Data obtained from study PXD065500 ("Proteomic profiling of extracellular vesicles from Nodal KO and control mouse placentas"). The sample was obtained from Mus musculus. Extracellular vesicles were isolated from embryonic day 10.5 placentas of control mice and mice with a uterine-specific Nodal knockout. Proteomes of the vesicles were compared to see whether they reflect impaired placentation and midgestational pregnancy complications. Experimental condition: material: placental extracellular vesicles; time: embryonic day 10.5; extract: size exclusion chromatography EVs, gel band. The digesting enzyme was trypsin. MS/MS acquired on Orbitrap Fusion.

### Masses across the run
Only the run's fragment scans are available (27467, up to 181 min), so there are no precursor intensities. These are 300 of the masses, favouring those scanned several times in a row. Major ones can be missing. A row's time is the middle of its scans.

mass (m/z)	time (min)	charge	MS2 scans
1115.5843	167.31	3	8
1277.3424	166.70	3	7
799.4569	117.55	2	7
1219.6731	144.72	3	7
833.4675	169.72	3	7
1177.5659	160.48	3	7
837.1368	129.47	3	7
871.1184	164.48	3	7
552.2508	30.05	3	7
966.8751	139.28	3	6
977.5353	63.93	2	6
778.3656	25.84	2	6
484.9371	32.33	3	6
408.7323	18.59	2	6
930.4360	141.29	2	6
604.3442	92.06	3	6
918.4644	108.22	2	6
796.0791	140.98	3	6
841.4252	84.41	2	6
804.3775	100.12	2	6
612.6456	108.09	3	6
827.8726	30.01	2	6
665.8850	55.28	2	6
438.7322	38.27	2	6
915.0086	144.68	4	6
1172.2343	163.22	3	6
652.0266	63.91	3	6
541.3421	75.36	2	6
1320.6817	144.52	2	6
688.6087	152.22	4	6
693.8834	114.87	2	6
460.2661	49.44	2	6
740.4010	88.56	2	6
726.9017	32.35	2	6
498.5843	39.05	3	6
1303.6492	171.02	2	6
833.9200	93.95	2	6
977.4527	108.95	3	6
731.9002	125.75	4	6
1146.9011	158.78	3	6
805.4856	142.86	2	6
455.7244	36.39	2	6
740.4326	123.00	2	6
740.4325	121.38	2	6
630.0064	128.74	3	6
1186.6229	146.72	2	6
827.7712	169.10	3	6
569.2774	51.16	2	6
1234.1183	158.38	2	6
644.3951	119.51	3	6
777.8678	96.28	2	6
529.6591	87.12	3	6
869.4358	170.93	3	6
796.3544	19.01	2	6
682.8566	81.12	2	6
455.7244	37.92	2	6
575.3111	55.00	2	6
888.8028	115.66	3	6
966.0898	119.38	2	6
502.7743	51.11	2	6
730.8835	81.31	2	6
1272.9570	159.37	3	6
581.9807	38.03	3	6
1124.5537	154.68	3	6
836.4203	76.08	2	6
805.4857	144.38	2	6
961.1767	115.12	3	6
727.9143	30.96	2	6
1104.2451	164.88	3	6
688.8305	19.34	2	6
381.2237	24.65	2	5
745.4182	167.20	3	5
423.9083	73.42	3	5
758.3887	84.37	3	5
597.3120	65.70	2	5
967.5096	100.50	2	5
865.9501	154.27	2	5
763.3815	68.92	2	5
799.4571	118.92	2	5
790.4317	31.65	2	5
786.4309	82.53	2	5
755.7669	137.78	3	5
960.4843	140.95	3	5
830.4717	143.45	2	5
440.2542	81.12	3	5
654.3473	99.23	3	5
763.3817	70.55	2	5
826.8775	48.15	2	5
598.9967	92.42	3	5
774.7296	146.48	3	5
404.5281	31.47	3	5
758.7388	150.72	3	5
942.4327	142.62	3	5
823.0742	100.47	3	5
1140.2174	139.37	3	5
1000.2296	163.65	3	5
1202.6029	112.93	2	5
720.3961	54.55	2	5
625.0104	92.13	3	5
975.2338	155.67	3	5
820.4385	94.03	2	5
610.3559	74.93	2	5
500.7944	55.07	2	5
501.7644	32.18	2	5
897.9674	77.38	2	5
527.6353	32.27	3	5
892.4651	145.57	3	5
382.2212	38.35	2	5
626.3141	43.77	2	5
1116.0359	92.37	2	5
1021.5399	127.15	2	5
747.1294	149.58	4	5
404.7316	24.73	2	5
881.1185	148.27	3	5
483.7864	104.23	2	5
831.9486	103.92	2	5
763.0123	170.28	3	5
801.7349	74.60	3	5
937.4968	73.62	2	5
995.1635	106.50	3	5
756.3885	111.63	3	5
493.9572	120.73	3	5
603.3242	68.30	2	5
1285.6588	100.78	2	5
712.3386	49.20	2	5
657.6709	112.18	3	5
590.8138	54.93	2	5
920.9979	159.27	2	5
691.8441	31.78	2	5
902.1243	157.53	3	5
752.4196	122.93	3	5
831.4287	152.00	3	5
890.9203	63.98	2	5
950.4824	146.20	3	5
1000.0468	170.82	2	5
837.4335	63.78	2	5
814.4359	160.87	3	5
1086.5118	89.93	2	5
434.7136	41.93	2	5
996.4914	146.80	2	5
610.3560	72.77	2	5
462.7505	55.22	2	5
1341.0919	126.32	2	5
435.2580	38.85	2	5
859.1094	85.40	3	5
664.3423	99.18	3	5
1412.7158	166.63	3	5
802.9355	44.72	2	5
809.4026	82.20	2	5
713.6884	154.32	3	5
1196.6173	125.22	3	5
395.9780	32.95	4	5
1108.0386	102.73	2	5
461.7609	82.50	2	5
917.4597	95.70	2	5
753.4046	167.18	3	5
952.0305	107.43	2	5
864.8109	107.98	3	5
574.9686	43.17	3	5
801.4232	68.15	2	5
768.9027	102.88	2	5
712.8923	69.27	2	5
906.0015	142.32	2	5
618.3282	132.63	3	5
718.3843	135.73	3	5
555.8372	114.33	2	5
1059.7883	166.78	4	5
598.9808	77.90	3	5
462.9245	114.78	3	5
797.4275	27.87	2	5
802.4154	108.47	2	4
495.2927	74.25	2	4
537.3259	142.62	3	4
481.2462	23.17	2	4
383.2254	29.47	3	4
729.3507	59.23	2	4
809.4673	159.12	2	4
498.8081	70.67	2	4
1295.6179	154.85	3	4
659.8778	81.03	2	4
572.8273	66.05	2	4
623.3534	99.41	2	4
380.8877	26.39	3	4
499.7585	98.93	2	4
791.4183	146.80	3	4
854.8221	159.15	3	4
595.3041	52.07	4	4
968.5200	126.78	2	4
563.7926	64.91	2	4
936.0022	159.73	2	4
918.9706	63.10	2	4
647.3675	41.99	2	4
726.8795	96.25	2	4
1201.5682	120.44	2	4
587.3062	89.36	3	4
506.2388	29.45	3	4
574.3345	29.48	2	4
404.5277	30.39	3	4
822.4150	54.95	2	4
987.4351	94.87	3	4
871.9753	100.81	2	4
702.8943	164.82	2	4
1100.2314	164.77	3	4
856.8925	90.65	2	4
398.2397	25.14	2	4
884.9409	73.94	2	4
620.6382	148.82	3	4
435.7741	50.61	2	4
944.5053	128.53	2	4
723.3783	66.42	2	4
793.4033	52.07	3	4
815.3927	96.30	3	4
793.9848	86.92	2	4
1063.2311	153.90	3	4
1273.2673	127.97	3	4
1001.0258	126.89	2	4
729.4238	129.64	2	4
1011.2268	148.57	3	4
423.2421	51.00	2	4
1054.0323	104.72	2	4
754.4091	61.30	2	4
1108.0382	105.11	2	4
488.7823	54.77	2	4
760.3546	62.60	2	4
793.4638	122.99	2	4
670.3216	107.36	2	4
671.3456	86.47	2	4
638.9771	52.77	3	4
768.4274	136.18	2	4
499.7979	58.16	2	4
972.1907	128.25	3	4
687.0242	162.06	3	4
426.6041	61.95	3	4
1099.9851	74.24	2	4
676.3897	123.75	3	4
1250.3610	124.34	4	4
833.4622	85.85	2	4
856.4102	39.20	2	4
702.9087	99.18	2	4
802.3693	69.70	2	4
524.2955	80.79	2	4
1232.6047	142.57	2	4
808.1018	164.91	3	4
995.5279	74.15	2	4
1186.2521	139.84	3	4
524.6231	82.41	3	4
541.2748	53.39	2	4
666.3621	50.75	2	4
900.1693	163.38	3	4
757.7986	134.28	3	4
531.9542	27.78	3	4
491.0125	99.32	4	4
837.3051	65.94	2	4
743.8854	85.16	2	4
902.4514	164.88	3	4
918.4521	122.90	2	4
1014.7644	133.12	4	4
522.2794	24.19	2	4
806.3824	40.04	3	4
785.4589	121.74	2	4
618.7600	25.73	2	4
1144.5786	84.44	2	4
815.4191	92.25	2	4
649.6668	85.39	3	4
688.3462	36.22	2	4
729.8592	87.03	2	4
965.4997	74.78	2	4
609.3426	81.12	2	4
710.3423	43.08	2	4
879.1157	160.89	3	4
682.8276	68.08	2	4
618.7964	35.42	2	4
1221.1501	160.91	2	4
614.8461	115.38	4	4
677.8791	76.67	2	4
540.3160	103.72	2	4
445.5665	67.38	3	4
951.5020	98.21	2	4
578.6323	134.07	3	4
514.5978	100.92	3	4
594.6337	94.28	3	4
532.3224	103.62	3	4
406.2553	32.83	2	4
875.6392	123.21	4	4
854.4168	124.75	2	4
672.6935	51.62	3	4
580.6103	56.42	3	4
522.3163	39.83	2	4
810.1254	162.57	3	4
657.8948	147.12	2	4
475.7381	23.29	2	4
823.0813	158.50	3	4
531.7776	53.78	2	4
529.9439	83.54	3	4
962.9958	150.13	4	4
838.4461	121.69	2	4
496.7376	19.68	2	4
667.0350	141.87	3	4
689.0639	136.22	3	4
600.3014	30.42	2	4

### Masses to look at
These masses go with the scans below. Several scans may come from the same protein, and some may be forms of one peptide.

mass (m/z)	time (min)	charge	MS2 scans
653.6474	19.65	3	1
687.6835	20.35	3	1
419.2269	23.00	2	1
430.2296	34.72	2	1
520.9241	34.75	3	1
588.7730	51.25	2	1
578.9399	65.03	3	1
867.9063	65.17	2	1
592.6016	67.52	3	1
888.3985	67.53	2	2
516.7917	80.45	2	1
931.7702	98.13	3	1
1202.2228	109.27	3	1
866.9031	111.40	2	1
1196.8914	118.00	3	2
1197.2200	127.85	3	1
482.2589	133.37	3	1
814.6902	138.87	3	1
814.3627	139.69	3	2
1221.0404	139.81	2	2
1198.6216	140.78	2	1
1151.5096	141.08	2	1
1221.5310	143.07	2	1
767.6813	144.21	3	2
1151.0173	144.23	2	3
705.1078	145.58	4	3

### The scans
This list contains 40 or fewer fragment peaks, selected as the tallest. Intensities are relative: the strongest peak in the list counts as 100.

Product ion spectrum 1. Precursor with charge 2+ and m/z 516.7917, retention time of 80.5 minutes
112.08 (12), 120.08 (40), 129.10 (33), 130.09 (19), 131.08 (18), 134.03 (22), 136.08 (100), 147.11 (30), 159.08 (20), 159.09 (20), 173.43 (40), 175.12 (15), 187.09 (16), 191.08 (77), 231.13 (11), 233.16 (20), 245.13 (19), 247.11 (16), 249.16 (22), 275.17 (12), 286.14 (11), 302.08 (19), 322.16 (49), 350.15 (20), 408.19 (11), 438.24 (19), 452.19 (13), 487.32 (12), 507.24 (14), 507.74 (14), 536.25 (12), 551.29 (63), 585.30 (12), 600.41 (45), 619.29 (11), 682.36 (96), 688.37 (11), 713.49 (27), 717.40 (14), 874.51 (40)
Best hit: ASC[+58.0055]ILQLVK
Estimated probability: 0.90
Explained peaks: 129.10 y1-H2O, 130.09 y1-NH3, 131.08 a2, 147.11 y1, 159.08 b2, 302.08 b3-H2O, 487.32 y4, 600.41 y5, 713.49 y6, 874.51 y7

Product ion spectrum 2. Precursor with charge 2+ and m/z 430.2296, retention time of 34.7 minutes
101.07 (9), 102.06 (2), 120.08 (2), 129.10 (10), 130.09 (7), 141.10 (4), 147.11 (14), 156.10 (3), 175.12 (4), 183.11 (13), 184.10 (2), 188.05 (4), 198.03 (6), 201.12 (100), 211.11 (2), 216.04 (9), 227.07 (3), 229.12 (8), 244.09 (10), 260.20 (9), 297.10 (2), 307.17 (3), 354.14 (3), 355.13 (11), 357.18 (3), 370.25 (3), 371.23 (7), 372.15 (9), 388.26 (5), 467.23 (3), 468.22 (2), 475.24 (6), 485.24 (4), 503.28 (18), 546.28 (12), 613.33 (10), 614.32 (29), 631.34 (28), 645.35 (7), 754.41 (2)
Best hit: DLQDQLK
Estimated probability: 0.99
Explained peaks: 101.07 Imm-Q, 129.10 y1-H2O, 130.09 y1-NH3, 147.11 y1, 201.12 a2, 211.11 b2-H2O, 229.12 b2, 244.09 internal QD, 260.20 y2, 307.17 y5-H2O 2+, 357.18 b3, 370.25 y3-H2O, 371.23 y3-NH3, 372.15 internal QDQ, 388.26 y3, 485.24 internal LQDQ, 503.28 y4, 613.33 y5-H2O, 614.32 y5-NH3, 631.34 y5

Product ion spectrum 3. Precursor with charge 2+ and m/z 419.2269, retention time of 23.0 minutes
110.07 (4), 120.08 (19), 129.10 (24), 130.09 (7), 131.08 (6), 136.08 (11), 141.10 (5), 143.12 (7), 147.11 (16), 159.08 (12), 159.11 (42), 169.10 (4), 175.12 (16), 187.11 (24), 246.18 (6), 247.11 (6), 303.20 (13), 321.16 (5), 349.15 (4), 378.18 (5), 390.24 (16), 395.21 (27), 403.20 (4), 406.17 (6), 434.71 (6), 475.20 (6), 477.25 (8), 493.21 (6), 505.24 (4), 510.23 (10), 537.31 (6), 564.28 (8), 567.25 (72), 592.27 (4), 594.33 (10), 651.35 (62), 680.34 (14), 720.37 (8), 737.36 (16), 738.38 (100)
Best hit: VSGGFSGVK
Estimated probability: 0.99
Explained peaks: 120.08 Imm-F, 129.10 y1-H2O, 130.09 y1-NH3, 147.11 y1, 159.11 a2, 169.10 b2-H2O, 187.11 b2, 246.18 y2, 303.20 y3, 349.15 internal SGGF, 390.24 y4, 537.31 y5, 564.28 a7, 592.27 b7, 594.33 y6, 651.35 y7, 720.37 y8-H2O, 738.38 y8

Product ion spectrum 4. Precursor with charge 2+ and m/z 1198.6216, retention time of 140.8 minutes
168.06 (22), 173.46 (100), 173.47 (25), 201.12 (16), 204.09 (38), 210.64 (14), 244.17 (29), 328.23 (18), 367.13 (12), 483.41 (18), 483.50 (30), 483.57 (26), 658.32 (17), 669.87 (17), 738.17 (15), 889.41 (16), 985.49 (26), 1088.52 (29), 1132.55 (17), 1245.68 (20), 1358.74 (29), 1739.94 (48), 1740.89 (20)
Best hit: LEEGDLPNAVLLFEAAVQQDPK
Estimated probability: 0.90
Explained peaks: 244.17 y2, 985.49 y9, 1132.55 y10, 1245.68 y11, 1358.74 y12, 1739.94 y16

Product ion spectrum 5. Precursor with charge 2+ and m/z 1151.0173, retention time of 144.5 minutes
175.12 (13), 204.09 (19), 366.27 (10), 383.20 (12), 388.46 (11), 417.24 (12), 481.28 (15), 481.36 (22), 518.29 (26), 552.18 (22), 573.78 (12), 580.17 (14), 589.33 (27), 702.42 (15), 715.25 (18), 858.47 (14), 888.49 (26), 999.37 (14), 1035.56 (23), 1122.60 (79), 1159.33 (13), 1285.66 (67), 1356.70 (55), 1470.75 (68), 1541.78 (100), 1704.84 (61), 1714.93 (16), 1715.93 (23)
Best hit: GTC[+58.0055]NYYANAYSFWLATIER
Estimated probability: 0.90
Explained peaks: 175.12 y1, 417.24 y3, 518.29 y4, 580.17 b5-NH3, 589.33 y5, 702.42 y6, 888.49 y7, 999.37 b9-NH3, 1035.56 y8, 1122.60 y9, 1285.66 y10, 1356.70 y11, 1470.75 y12, 1541.78 y13, 1704.84 y14

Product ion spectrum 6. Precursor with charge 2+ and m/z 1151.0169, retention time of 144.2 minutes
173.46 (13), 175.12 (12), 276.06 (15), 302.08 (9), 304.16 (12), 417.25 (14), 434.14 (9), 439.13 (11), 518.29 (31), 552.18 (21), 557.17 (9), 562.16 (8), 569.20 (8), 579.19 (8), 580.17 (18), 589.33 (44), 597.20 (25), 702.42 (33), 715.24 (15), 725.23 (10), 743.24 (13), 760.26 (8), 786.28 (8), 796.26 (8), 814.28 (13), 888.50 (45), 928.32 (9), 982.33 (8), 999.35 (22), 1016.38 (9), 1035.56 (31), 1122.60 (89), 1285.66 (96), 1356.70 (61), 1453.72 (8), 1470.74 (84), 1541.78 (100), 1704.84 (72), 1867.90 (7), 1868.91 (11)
Same precursor as scan 5 and at about the same time. The peaks in common include scan 5's y7, y8, y9, y10, y11, y12, y13 and y14.
Best hit: GTC[+58.0055]NYYANAYSFWLATIER
Estimated probability: 0.90
Explained peaks: 175.12 y1, 276.06 internal C[+58.0055]N, 302.08 b3-H2O, 304.16 y2, 417.25 y3, 434.14 b4, 439.13 internal C[+58.0055]NY, 518.29 y4, 569.20 a5, 579.19 b5-H2O, 580.17 b5-NH3, 589.33 y5, 597.20 b5, 702.42 y6, 743.24 b6-NH3, 760.26 b6, 814.28 b7-NH3, 888.50 y7, 928.32 b8-NH3, 999.35 b9-NH3, 1016.38 b9, 1035.56 y8, 1122.60 y9, 1285.66 y10, 1356.70 y11, 1453.72 y12-NH3, 1470.74 y12, 1541.78 y13, 1704.84 y14, 1867.90 y15, 1868.91 y15 13C

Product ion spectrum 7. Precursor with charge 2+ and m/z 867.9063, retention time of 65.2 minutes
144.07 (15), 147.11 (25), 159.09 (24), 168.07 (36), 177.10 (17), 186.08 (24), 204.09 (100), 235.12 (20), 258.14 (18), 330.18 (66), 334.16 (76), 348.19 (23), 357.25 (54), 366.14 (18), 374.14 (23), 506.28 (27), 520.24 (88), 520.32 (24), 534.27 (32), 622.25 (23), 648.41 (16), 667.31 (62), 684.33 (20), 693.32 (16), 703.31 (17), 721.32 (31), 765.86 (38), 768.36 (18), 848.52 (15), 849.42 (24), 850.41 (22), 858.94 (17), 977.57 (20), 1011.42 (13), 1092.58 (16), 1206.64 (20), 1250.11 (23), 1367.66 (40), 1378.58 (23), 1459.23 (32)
Best hit: GFYC[+58.0055]NDESIKYPLK
Estimated probability: 0.90
Explained peaks: 147.11 y1, 177.10 a2, 357.25 y3, 520.32 y4, 648.41 y5, 684.33 y11 2+, 765.86 y12 2+, 848.52 y7, 977.57 y8, 1092.58 y9, 1206.64 y10, 1367.66 y11, 1378.58 b11

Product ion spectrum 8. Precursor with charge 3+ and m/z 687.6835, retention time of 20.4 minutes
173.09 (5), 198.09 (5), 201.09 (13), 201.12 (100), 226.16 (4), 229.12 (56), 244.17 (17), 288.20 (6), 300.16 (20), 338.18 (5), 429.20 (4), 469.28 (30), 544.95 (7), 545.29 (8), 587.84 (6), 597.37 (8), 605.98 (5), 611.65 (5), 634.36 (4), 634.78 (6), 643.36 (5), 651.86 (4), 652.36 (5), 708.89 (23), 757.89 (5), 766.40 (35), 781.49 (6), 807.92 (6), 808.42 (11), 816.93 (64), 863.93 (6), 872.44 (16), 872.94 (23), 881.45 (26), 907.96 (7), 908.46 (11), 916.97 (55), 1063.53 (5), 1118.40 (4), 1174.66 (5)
Best hit: DLAETN[Deamidated]NQHQQALKPQPK
Estimated probability: 0.90
Alternatives: DLAETNN[Deamidated]QHQQALKPQPK - 0.10
Explained peaks under the best match: 173.09 internal AE-CO, 201.09 internal AE, 201.12 a2, 226.16 y2-H2O, 229.12 b2, 244.17 y2, 300.16 b3, 429.20 b4, 469.28 y4, 587.84 y10 2+, 597.37 y5, 611.65 y16 3+, 651.86 y11 2+, 652.36 y11 2+ 13C, 708.89 y12 2+, 757.89 y13-NH3 2+, 766.40 y13 2+, 781.49 y7, 807.92 y14-H2O 2+, 808.42 y14-NH3 2+, 816.93 y14 2+, 872.44 y15-H2O 2+, 872.94 y15-NH3 2+, 881.45 y15 2+, 907.96 y16-H2O 2+, 908.46 y16-NH3 2+, 916.97 y16 2+

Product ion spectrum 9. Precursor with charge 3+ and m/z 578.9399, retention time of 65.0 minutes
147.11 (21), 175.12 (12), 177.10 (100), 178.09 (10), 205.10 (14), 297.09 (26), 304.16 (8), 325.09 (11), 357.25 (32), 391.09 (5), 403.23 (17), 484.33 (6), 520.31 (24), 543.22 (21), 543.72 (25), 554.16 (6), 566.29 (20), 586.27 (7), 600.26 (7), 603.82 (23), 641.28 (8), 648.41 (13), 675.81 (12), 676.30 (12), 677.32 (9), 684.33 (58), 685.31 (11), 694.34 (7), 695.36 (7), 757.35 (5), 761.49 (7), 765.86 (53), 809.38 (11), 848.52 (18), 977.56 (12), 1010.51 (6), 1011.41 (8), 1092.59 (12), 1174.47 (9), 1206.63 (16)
Same neutral mass as scan 7, in a different charge state and at about the same time. Shared peaks include that scan's y4, y5, y7, y8, y9, y10, y11 2+ and y12 2+.
Best hit: GFYC[+58.0055]NDESIKYPLK
Estimated probability: 0.90
Explained peaks: 147.11 y1, 177.10 a2, 205.10 b2, 297.09 internal YC[+58.0055]-CO, 325.09 internal YC[+58.0055], 357.25 y3, 391.09 internal C[+58.0055]ND, 520.31 y4, 554.16 internal YC[+58.0055]ND, 603.82 y10 2+, 648.41 y5, 684.33 y11 2+, 757.35 y12-NH3 2+, 761.49 y6, 765.86 y12 2+, 848.52 y7, 977.56 y8, 1092.59 y9, 1206.63 y10

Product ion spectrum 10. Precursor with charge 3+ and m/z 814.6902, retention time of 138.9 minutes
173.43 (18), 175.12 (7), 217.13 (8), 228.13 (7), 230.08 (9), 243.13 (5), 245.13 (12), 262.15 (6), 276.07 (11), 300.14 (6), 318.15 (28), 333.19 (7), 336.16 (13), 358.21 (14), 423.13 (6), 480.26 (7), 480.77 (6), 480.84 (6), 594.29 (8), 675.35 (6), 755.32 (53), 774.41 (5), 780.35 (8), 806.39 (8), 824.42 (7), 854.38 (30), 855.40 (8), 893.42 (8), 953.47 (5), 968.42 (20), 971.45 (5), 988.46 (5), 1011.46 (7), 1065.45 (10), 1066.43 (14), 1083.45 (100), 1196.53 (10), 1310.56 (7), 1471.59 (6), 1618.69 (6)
Best hit: FSTMPFLFC[+58.0055]NIN[+0.9840]NVC[+58.0055]NFASR
Estimated probability: 0.90
Explained peaks: 175.12 y1, 228.13 internal NI, 230.08 internal N[+0.9840]N, 245.13 y2-NH3, 262.15 y2, 276.07 internal C[+58.0055]N, 318.15 b3-H2O, 333.19 y3, 336.16 b3, 358.21 internal PFL, 423.13 internal FC[+58.0055]N, 480.26 y4, 594.29 y5, 755.32 y6, 780.35 internal PFLFC[+58.0055]N, 806.39 b7-H2O, 854.38 y7, 855.40 y7 13C, 953.47 b8-H2O, 968.42 y8, 1065.45 y9-H2O, 1066.43 y9-NH3, 1083.45 y9, 1196.53 y10, 1471.59 y12, 1618.69 y13

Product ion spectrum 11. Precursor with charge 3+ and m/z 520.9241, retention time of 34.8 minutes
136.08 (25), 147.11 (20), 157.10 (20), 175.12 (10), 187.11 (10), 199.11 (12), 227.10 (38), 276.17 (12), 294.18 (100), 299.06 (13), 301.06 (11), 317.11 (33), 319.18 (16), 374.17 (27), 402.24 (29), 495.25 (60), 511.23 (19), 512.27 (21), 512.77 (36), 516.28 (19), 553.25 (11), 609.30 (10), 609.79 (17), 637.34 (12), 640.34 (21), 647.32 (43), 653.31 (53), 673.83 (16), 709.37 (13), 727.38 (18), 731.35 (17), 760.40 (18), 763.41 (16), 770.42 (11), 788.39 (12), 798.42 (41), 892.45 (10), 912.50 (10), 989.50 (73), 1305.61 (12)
Best hit: VGVSGGDPEDMEIKK
Estimated probability: 0.99
Explained peaks: 147.11 y1, 157.10 b2, 317.11 internal SGGD, 374.17 internal MEI, 495.25 y8 2+, 609.79 y11 2+, 653.31 y12 2+, 731.35 y14 2+, 763.41 y6, 892.45 y7, 989.50 y8, 1305.61 y12
Probably co-isolated: RPISADSAIMNPASK, charge 3, m/z 519.94; its peaks: 402.24 y4, 516.28 y5, 640.34 b6, 647.32 y6, 727.38 b7, 760.40 y7, 798.42 b8

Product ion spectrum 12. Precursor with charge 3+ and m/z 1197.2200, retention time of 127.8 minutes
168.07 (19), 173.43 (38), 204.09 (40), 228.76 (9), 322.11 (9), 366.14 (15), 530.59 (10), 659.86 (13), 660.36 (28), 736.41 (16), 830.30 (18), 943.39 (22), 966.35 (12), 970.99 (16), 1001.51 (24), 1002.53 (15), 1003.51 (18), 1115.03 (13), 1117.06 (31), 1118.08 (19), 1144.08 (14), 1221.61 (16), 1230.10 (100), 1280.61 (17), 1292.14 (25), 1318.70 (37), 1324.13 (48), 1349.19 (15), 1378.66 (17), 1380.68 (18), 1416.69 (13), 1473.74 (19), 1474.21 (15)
Best hit: N[Deamidated]DYSYWLSTPEPMPM[Oxidation]SMAPISGDNIRPFISR
Estimated probability: 0.50
Alternatives: other - 0.50
Explained peaks: 366.14 a3, 736.41 y13 2+, 830.30 b6, 943.39 b7, 1117.06 y20 2+, 1221.61 y22-NH3 2+, 1230.10 y22 2+, 1280.61 y23 2+, 1292.14 y24-CH4SO 2+, 1324.13 y24 2+, 1380.68 y25 2+, 1473.74 y26 2+, 1474.21 y26 2+ 13C

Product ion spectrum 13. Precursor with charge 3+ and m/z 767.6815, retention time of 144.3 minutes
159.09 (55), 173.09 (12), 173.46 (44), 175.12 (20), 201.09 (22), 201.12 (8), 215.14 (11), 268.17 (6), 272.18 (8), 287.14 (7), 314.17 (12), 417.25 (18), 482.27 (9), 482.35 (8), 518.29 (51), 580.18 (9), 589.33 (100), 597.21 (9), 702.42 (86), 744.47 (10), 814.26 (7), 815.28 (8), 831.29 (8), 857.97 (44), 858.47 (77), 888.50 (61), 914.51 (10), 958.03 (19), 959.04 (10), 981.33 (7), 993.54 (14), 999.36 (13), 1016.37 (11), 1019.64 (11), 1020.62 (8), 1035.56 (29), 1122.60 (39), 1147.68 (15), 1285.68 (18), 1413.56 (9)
Same neutral mass as scan 5, in a different charge state and at about the same time. The peaks in common include that scan's y3, y4, y5, y6, y7, y8, y9 and y10.
Best hit: GTC[+58.0055]NYYANAYSFWLATIER
Estimated probability: 0.90
Explained peaks: 159.09 Imm-W, 173.09 internal AT, 175.12 y1, 215.14 internal TI, 287.14 y2-NH3, 417.25 y3, 518.29 y4, 580.18 b5-NH3, 589.33 y5, 597.21 b5, 702.42 y6, 814.26 b7-NH3, 831.29 b7, 888.50 y7, 999.36 b9-NH3, 1016.37 b9, 1035.56 y8, 1122.60 y9, 1285.68 y10, 1413.56 b12

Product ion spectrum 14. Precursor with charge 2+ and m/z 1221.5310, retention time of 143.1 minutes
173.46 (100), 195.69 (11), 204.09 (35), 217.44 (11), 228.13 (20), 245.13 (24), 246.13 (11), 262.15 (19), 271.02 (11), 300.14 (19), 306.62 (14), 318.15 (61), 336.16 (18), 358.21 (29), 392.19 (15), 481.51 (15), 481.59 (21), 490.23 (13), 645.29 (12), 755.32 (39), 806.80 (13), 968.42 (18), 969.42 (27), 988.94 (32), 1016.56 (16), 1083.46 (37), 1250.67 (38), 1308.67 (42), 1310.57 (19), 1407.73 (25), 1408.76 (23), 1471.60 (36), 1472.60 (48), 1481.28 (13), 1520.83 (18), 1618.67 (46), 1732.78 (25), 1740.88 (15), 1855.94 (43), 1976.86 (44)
The same neutral mass as scan 10, at another charge, but 4 min later. The peaks in common include that scan's b3, y2, y6, y8, y9, y12 and y13.
Best hit: FSTMPFLFC[+58.0055]NIN[+0.9840]NVC[+58.0055]NFASR
Estimated probability: 0.60
Alternatives: FSTMPFLFC[+58.0055]NINN[+0.9840]VC[+58.0055]NFASR - 0.30
Explained peaks under the best match: 245.13 y2-NH3, 262.15 y2, 318.15 b3-H2O, 336.16 b3, 358.21 internal PFL, 755.32 y6, 968.42 y8, 1083.46 y9, 1310.57 y11, 1471.60 y12, 1472.60 y12 13C, 1618.67 y13

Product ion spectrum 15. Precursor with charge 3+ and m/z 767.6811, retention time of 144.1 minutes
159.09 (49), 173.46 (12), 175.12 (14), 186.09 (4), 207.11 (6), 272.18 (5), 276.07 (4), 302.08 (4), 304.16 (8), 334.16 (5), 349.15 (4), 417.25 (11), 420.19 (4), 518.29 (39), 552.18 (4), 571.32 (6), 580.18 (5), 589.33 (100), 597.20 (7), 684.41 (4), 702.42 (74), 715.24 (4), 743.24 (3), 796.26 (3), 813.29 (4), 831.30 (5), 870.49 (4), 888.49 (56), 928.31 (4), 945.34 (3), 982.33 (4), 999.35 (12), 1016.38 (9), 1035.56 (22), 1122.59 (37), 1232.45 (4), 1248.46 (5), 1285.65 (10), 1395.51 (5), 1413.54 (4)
Same precursor as scan 13 and at about the same time. Shared peaks include scan 13's y3, y4, y5, y6, y7, y8, y9 and y10.
Best hit: GTC[+58.0055]NYYANAYSFWLATIER
Estimated probability: 0.90
Explained peaks: 159.09 Imm-W, 175.12 y1, 186.09 internal AN, 276.07 internal C[+58.0055]N, 302.08 b3-H2O, 304.16 y2, 334.16 internal FW, 349.15 internal YAN, 417.25 y3, 420.19 internal YANA, 518.29 y4, 571.32 y5-H2O, 580.18 b5-NH3, 589.33 y5, 597.20 b5, 684.41 y6-H2O, 702.42 y6, 743.24 b6-NH3, 813.29 b7-H2O, 831.30 b7, 870.49 y7-H2O, 888.49 y7, 928.31 b8-NH3, 945.34 b8, 999.35 b9-NH3, 1016.38 b9, 1035.56 y8, 1122.59 y9, 1248.46 b11-H2O, 1285.65 y10, 1413.54 b12

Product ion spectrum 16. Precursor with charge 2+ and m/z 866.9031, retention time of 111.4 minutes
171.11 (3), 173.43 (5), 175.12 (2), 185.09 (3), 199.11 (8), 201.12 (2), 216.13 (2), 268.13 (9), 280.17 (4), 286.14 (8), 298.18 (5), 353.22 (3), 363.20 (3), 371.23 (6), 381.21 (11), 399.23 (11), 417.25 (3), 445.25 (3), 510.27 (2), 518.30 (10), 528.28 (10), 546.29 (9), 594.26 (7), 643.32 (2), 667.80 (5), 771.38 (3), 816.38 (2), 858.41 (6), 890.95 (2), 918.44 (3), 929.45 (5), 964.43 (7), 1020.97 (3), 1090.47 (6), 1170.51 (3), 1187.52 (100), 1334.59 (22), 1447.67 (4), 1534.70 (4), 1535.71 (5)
Best hit: TPSLFPC[+58.0055]ASGAFSSFR
Estimated probability: 0.90
Explained peaks: 171.11 a2, 175.12 y1, 185.09 internal PS, 199.11 b2, 201.12 internal SL, 268.13 b3-H2O, 280.17 internal PSL-H2O, 286.14 b3, 298.18 internal PSL, 371.23 a4, 381.21 b4-H2O, 399.23 b4, 445.25 internal PSLF, 518.30 a5, 528.28 b5-H2O, 546.29 b5, 594.26 y11 2+, 667.80 y12 2+, 771.38 y7, 816.38 y15 2+, 858.41 y8, 929.45 y9, 1187.52 y11, 1334.59 y12, 1447.67 y13, 1534.70 y14, 1535.71 y14 13C

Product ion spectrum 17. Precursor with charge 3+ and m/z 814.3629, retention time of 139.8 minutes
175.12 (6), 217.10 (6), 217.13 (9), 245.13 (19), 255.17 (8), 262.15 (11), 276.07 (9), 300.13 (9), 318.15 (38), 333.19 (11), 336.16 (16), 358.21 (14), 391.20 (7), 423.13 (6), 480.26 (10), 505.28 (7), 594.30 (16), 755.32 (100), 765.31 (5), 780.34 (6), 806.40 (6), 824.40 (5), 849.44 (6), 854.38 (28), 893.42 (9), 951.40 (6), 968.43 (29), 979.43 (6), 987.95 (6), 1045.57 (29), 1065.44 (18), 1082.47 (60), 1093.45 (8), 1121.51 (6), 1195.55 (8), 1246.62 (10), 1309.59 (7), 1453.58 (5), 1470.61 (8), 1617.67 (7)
Against scan 10, the neutral mass is about 0.98 Da lighter. Recurring here: that scan's y1, y2, y3, y4, y5, y6, y7 and y8. Moved by the same mass: that scan's y9 to 1082.47, y10 to 1195.55, y12 to 1470.61, y13 to 1617.67.
Best hit: FSTMPFLFC[+58.0055]NINNVC[+58.0055]NFASR
Estimated probability: 0.90
Explained peaks: 175.12 y1, 217.10 b2-H2O, 217.13 internal PF-CO, 245.13 internal PF, 262.15 y2, 276.07 internal C[+58.0055]N, 318.15 b3-H2O, 333.19 y3, 336.16 b3, 358.21 internal PFL, 423.13 internal FC[+58.0055]N, 480.26 y4, 505.28 internal PFLF, 594.30 y5, 755.32 y6, 780.34 internal PFLFC[+58.0055]N, 806.40 b7-H2O, 824.40 b7, 854.38 y7, 951.40 y8-NH3, 968.43 y8, 979.43 y16-NH3 2+, 987.95 y16 2+, 1065.44 y9-NH3, 1082.47 y9, 1195.55 y10, 1309.59 y11, 1453.58 y12-NH3, 1470.61 y12, 1617.67 y13

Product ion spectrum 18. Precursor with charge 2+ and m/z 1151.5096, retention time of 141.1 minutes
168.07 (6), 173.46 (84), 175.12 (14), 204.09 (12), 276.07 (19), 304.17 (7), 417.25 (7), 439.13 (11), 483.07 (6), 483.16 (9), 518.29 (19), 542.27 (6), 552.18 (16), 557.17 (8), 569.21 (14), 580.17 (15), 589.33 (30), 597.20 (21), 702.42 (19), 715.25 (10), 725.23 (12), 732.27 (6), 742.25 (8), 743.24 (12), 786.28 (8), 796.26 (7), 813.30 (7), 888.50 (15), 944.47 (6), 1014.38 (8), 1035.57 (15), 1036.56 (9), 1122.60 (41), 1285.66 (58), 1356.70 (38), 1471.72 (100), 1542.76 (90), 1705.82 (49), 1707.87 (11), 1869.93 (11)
Best hit: GTC[+58.0055]NYYAN[+0.9840]AYSFWLATIER
Estimated probability: 0.40
Alternatives: other - 0.60
Explained peaks: 175.12 y1, 276.07 internal C[+58.0055]N, 304.17 y2, 417.25 y3, 439.13 internal C[+58.0055]NY, 518.29 y4, 569.21 a5, 580.17 b5-NH3, 589.33 y5, 597.20 b5, 702.42 y6, 742.25 b6-H2O, 743.24 b6-NH3, 888.50 y7, 1035.57 y8, 1122.60 y9, 1285.66 y10, 1356.70 y11, 1471.72 y12, 1542.76 y13, 1705.82 y14

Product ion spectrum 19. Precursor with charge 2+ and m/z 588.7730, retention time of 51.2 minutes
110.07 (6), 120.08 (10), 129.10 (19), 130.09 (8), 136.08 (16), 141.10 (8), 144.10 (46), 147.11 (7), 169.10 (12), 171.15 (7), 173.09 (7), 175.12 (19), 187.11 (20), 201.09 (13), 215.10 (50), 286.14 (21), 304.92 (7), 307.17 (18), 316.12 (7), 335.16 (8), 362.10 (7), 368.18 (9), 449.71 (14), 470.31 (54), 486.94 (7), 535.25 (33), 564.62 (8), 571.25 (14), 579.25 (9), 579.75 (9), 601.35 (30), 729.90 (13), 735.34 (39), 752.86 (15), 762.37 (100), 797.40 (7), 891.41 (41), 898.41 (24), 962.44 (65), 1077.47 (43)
Best hit: VDAEC[+58.0055]MPVVR
Estimated probability: 0.90
Explained peaks: 173.09 internal AE-CO, 175.12 y1, 187.11 a2, 201.09 internal AE, 215.10 b2, 286.14 b3, 316.12 internal DAE, 362.10 internal AEC[+58.0055], 470.31 y4, 601.35 y5, 762.37 y6, 891.41 y7, 962.44 y8, 1077.47 y9

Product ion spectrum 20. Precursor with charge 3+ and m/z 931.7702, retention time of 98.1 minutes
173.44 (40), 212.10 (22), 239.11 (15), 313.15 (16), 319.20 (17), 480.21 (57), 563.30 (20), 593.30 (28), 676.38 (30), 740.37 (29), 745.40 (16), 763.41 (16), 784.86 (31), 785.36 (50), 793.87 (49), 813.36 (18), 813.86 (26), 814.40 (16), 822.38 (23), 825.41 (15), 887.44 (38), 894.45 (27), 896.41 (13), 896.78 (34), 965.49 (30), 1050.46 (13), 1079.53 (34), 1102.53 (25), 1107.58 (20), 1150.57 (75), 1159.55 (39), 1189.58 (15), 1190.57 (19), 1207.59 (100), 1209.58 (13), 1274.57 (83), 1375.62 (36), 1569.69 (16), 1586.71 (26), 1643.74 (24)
Best hit: unassigned

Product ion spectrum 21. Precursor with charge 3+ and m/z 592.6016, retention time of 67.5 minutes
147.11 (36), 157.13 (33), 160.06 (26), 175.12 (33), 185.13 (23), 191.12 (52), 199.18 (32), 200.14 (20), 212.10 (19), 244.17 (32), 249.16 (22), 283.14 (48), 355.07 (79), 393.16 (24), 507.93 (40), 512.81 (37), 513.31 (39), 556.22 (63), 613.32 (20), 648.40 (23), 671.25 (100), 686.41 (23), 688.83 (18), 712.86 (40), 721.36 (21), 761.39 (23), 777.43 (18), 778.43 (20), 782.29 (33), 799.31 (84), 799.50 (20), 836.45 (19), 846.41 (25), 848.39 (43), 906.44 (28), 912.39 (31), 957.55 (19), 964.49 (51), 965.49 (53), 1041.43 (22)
Best hit: LASAYGATELQDYC[+58.0055]GR
Estimated probability: 0.90
Explained peaks: 157.13 a2, 175.12 y1, 185.13 b2, 244.17 a3, 393.16 y3, 556.22 y4, 671.25 y5, 782.29 y6-NH3, 799.31 y6, 846.41 b9-H2O, 912.39 y7, 1041.43 y8

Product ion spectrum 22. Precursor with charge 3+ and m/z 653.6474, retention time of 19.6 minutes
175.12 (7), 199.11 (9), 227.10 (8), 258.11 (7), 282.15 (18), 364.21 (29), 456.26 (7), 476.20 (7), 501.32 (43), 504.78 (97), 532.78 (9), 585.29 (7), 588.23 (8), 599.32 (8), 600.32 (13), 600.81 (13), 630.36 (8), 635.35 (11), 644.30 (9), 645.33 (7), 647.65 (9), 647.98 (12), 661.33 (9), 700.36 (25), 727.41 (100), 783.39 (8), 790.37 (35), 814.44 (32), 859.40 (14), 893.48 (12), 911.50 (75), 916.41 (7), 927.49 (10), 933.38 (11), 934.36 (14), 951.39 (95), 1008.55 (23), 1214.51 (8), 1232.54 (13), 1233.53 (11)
Best hit: KFQEQEC[+58.0055]PPSPEPTRK
Estimated probability: 0.90
Explained peaks: 199.11 internal PT, 227.10 internal PE, 258.11 internal QE, 282.15 internal PPS, 364.21 y6 2+, 456.26 y8 2+, 476.20 b7 2+, 501.32 y4, 504.78 y9 2+, 585.29 y10 2+, 630.36 y5, 644.30 b5-NH3, 647.65 parent-H2O 3+, 647.98 parent-NH3 3+, 661.33 b5, 727.41 y6, 790.37 b6, 814.44 y7, 893.48 y8-H2O, 911.50 y8, 933.38 b7-H2O, 934.36 b7-NH3, 951.39 b7, 1008.55 y9, 1214.51 b10-H2O

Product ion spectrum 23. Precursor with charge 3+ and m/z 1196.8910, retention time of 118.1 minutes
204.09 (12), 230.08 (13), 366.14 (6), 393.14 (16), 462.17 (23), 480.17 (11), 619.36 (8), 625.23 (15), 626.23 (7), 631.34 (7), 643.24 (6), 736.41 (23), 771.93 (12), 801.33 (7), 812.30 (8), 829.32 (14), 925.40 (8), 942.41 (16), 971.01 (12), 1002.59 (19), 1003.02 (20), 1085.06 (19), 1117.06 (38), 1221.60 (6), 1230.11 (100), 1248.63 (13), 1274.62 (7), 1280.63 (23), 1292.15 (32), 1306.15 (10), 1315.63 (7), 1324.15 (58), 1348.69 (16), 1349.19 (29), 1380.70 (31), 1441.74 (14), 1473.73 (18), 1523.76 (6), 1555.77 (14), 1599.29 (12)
Best hit: NDYSYWLSTPEPMPM[Oxidation]SMAPISGDNIRPFISR
Estimated probability: 0.55
Alternatives: NDYSYWLSTPEPMPMSM[Oxidation]APISGDNIRPFISR - 0.40
Explained peaks under the best match: 230.08 b2, 393.14 b3, 462.17 b4-H2O, 480.17 b4, 619.36 y5, 625.23 b5-H2O, 626.23 b5-H2O 13C, 631.34 y11 2+, 643.24 b5, 736.41 y13 2+, 771.93 y14 2+, 801.33 a6, 812.30 b6-NH3, 829.32 b6, 942.41 b7, 971.01 y18-CH4SO 2+, 1002.59 y8, 1003.02 y18 2+, 1085.06 y20-CH4SO 2+, 1117.06 y20 2+, 1221.60 y22-NH3 2+, 1230.11 y22 2+, 1248.63 y23-CH4SO 2+, 1280.63 y23 2+, 1292.15 y24-CH4SO 2+, 1315.63 y24-NH3 2+, 1324.15 y24 2+, 1348.69 y25-CH4SO 2+, 1349.19 y25-CH4SO 2+ 13C, 1380.70 y25 2+, 1441.74 y26-CH4SO 2+, 1473.73 y26 2+

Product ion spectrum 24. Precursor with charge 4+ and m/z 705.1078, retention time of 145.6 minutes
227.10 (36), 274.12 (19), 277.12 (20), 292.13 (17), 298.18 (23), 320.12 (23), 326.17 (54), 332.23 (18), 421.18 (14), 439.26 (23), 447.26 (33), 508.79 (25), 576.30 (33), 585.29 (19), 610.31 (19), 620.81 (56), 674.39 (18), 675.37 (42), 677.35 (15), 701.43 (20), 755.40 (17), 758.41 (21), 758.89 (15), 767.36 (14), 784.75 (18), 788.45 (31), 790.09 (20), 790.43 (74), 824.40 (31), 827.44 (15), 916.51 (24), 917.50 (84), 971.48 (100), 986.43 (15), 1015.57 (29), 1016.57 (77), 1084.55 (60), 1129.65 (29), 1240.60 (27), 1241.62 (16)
Best hit: none found

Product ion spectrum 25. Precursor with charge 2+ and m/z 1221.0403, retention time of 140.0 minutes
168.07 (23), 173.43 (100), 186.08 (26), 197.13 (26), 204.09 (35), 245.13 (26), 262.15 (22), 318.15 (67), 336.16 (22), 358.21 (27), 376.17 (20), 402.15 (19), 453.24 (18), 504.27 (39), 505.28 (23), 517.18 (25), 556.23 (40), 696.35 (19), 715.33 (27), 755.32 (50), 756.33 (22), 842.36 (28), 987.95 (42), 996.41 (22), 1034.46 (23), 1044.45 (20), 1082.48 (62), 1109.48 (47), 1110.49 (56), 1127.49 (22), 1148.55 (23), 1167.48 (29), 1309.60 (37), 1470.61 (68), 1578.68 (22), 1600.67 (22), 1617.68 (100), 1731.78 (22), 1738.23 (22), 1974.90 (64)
Same neutral mass as scan 17, at another charge and at about the same time. Shared peaks include that scan's b3, y2, y6, y9, y11, y12, y13 and y16 2+.
Best hit: FSTMPFLFC[+58.0055]NINNVC[+58.0055]NFASR
Estimated probability: 0.90
Explained peaks: 245.13 y2-NH3, 262.15 y2, 318.15 b3-H2O, 336.16 b3, 358.21 internal PFL, 376.17 internal MPF, 505.28 internal PFLF, 755.32 y6, 756.33 y6 13C, 987.95 y16 2+, 1044.45 y17-H2O 2+, 1082.48 y9, 1309.60 y11, 1470.61 y12, 1600.67 y13-NH3, 1617.68 y13, 1974.90 y16

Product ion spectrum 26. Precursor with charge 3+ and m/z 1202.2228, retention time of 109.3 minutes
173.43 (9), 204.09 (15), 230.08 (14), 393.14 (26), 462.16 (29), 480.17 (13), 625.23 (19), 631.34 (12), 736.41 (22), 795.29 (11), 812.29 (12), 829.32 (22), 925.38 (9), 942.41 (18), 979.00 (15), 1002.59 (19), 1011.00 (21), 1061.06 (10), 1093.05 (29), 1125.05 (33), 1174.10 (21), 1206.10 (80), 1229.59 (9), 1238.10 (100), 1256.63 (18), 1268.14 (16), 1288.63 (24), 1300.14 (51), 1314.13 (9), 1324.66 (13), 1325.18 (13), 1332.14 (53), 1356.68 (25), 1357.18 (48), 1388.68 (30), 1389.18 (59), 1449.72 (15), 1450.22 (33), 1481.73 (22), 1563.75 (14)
Best hit: NDYSYWLSTPEPMPM[Oxidation]SM[Oxidation]APISGDNIRPFISR
Estimated probability: 0.80
Alternatives: NDYSYWLSTPEPM[Oxidation]PMSM[Oxidation]APISGDNIRPFISR - 0.05; NDYSYWLSTPEPM[Oxidation]PM[Oxidation]SMAPISGDNIRPFISR - 0.05
Explained peaks under the best match: 230.08 b2, 393.14 b3, 462.16 b4-H2O, 480.17 b4, 625.23 b5-H2O, 631.34 y11 2+, 736.41 y13 2+, 812.29 b6-NH3, 829.32 b6, 925.38 b7-NH3, 942.41 b7, 979.00 y18-CH4SO 2+, 1002.59 y8, 1011.00 y18 2+, 1093.05 y20-CH4SO 2+, 1125.05 y20 2+, 1206.10 y22-CH4SO 2+, 1229.59 y22-NH3 2+, 1238.10 y22 2+, 1256.63 y23-CH4SO 2+, 1288.63 y23 2+, 1300.14 y24-CH4SO 2+, 1332.14 y24 2+, 1356.68 y25-CH4SO 2+, 1357.18 y25-CH4SO 2+ 13C, 1388.68 y25 2+, 1389.18 y25 2+ 13C, 1449.72 y26-CH4SO 2+, 1450.22 y26-CH4SO 2+ 13C, 1481.73 y26 2+

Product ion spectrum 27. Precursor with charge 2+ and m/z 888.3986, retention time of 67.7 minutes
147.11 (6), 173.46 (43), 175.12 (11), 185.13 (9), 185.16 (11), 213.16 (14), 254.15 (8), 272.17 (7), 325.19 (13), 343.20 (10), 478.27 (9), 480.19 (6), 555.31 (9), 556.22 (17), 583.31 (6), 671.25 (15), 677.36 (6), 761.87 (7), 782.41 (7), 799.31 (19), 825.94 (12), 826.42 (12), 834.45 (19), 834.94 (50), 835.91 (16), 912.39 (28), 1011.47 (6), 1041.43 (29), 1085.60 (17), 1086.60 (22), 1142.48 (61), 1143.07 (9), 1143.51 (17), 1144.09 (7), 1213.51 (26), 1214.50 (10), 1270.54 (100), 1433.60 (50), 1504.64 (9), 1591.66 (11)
Same neutral mass as scan 21, at another charge and at about the same time. The peaks in common include scan 21's b2, y1, y4, y5, y6, y7 and y8.
Best hit: LASAYGATELQDYC[+58.0055]GR
Estimated probability: 0.90
Explained peaks: 175.12 y1, 185.13 b2, 254.15 b3-H2O, 325.19 b4-H2O, 343.20 b4, 556.22 y4, 671.25 y5, 799.31 y6, 912.39 y7, 1041.43 y8, 1142.48 y9, 1213.51 y10, 1270.54 y11, 1433.60 y12, 1504.64 y13, 1591.66 y14

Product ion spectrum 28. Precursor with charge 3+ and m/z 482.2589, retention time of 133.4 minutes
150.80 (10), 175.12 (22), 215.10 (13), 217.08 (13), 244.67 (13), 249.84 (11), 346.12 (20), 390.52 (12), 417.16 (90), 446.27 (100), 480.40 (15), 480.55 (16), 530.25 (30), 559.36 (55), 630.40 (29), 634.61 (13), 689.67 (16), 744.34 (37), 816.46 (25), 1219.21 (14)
Best hit: SSHLQIPELQHR
Estimated probability: 0.50
Alternatives: other - 0.50
Explained peaks: 175.12 y1

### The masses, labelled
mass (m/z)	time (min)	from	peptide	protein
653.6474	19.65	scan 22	KFQEQEC[+58.0055]PPSPEPTRK	Rras2
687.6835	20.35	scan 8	DLAETN[Deamidated]NQHQQALKPQPK (site uncertain)	Golm1
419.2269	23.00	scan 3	VSGGFSGVK	Man1a2
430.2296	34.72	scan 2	DLQDQLK	Golm1 (or a close relative)
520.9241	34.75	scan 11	VGVSGGDPEDMEIKK	Man1a2
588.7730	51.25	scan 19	VDAEC[+58.0055]MPVVR	Lgals3bp
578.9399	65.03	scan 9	GFYC[+58.0055]NDESIKYPLK	Plpp3
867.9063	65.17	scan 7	GFYC[+58.0055]NDESIKYPLK	Plpp3
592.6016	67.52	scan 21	LASAYGATELQDYC[+58.0055]GR	Lgals3bp
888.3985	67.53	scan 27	LASAYGATELQDYC[+58.0055]GR	Lgals3bp
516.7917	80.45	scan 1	ASC[+58.0055]ILQLVK	Ap3d1
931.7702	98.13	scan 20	unassigned	-
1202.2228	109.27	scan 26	NDYSYWLSTPEPMPM[Oxidation]SM[Oxidation]APISGDNIRPFISR (site uncertain)	Col4a1
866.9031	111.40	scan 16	TPSLFPC[+58.0055]ASGAFSSFR	Lgals3bp
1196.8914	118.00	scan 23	NDYSYWLSTPEPMPM[Oxidation]SMAPISGDNIRPFISR (site uncertain)	Col4a1
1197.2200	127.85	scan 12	N[Deamidated]DYSYWLSTPEPMPM[Oxidation]SMAPISGDNIRPFISR (uncertain)	Col4a1, if the peptide is right
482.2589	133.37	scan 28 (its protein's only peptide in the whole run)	SSHLQIPELQHR (uncertain)	Cep295, if the peptide is right (rests on one peptide)
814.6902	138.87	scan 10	FSTMPFLFC[+58.0055]NIN[+0.9840]NVC[+58.0055]NFASR	Col4a1
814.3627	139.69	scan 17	FSTMPFLFC[+58.0055]NINNVC[+58.0055]NFASR	Col4a1
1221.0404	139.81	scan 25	FSTMPFLFC[+58.0055]NINNVC[+58.0055]NFASR	Col4a1
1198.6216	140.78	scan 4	LEEGDLPNAVLLFEAAVQQDPK	Pex5
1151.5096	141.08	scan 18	GTC[+58.0055]NYYAN[+0.9840]AYSFWLATIER (only a guess)	Col4a1, if the peptide is right
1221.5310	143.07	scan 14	FSTMPFLFC[+58.0055]NIN[+0.9840]NVC[+58.0055]NFASR (site uncertain)	Col4a1
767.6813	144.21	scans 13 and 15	GTC[+58.0055]NYYANAYSFWLATIER	Col4a1
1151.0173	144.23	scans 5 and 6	GTC[+58.0055]NYYANAYSFWLATIER	Col4a1
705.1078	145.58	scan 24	unassigned	-

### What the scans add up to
- Scans 2 and 8: 2 peptides of Golgi membrane protein 1 (Golm1, Q91XA2). These scans cover residues 119-125 and 189-206 of its 393 residues. 1 of the peptides could also come from a close relative.
- Scans 3 and 11: 2 peptides of Mannosyl-oligosaccharide 1,2-alpha-mannosidase IB (Man1a2, P39098). These scans cover residues 165-179 and 567-575 of its 641 residues.
- Scans 5, 6, 10, 13, 14, 15, 17, 23, 25 and 26: 3 peptides of Collagen alpha-1(IV) chain (Col4a1, P02463). These scans cover residues 1497-1547 and 1620-1638 of its 1669 residues. Scans 12 and 18 may belong here too.
- Scans 16, 19, 21 and 27: 3 peptides of Galectin-3-binding protein (Lgals3bp, Q07797). These scans cover residues 197-206, 230-245 and 547-562 of its 577 residues.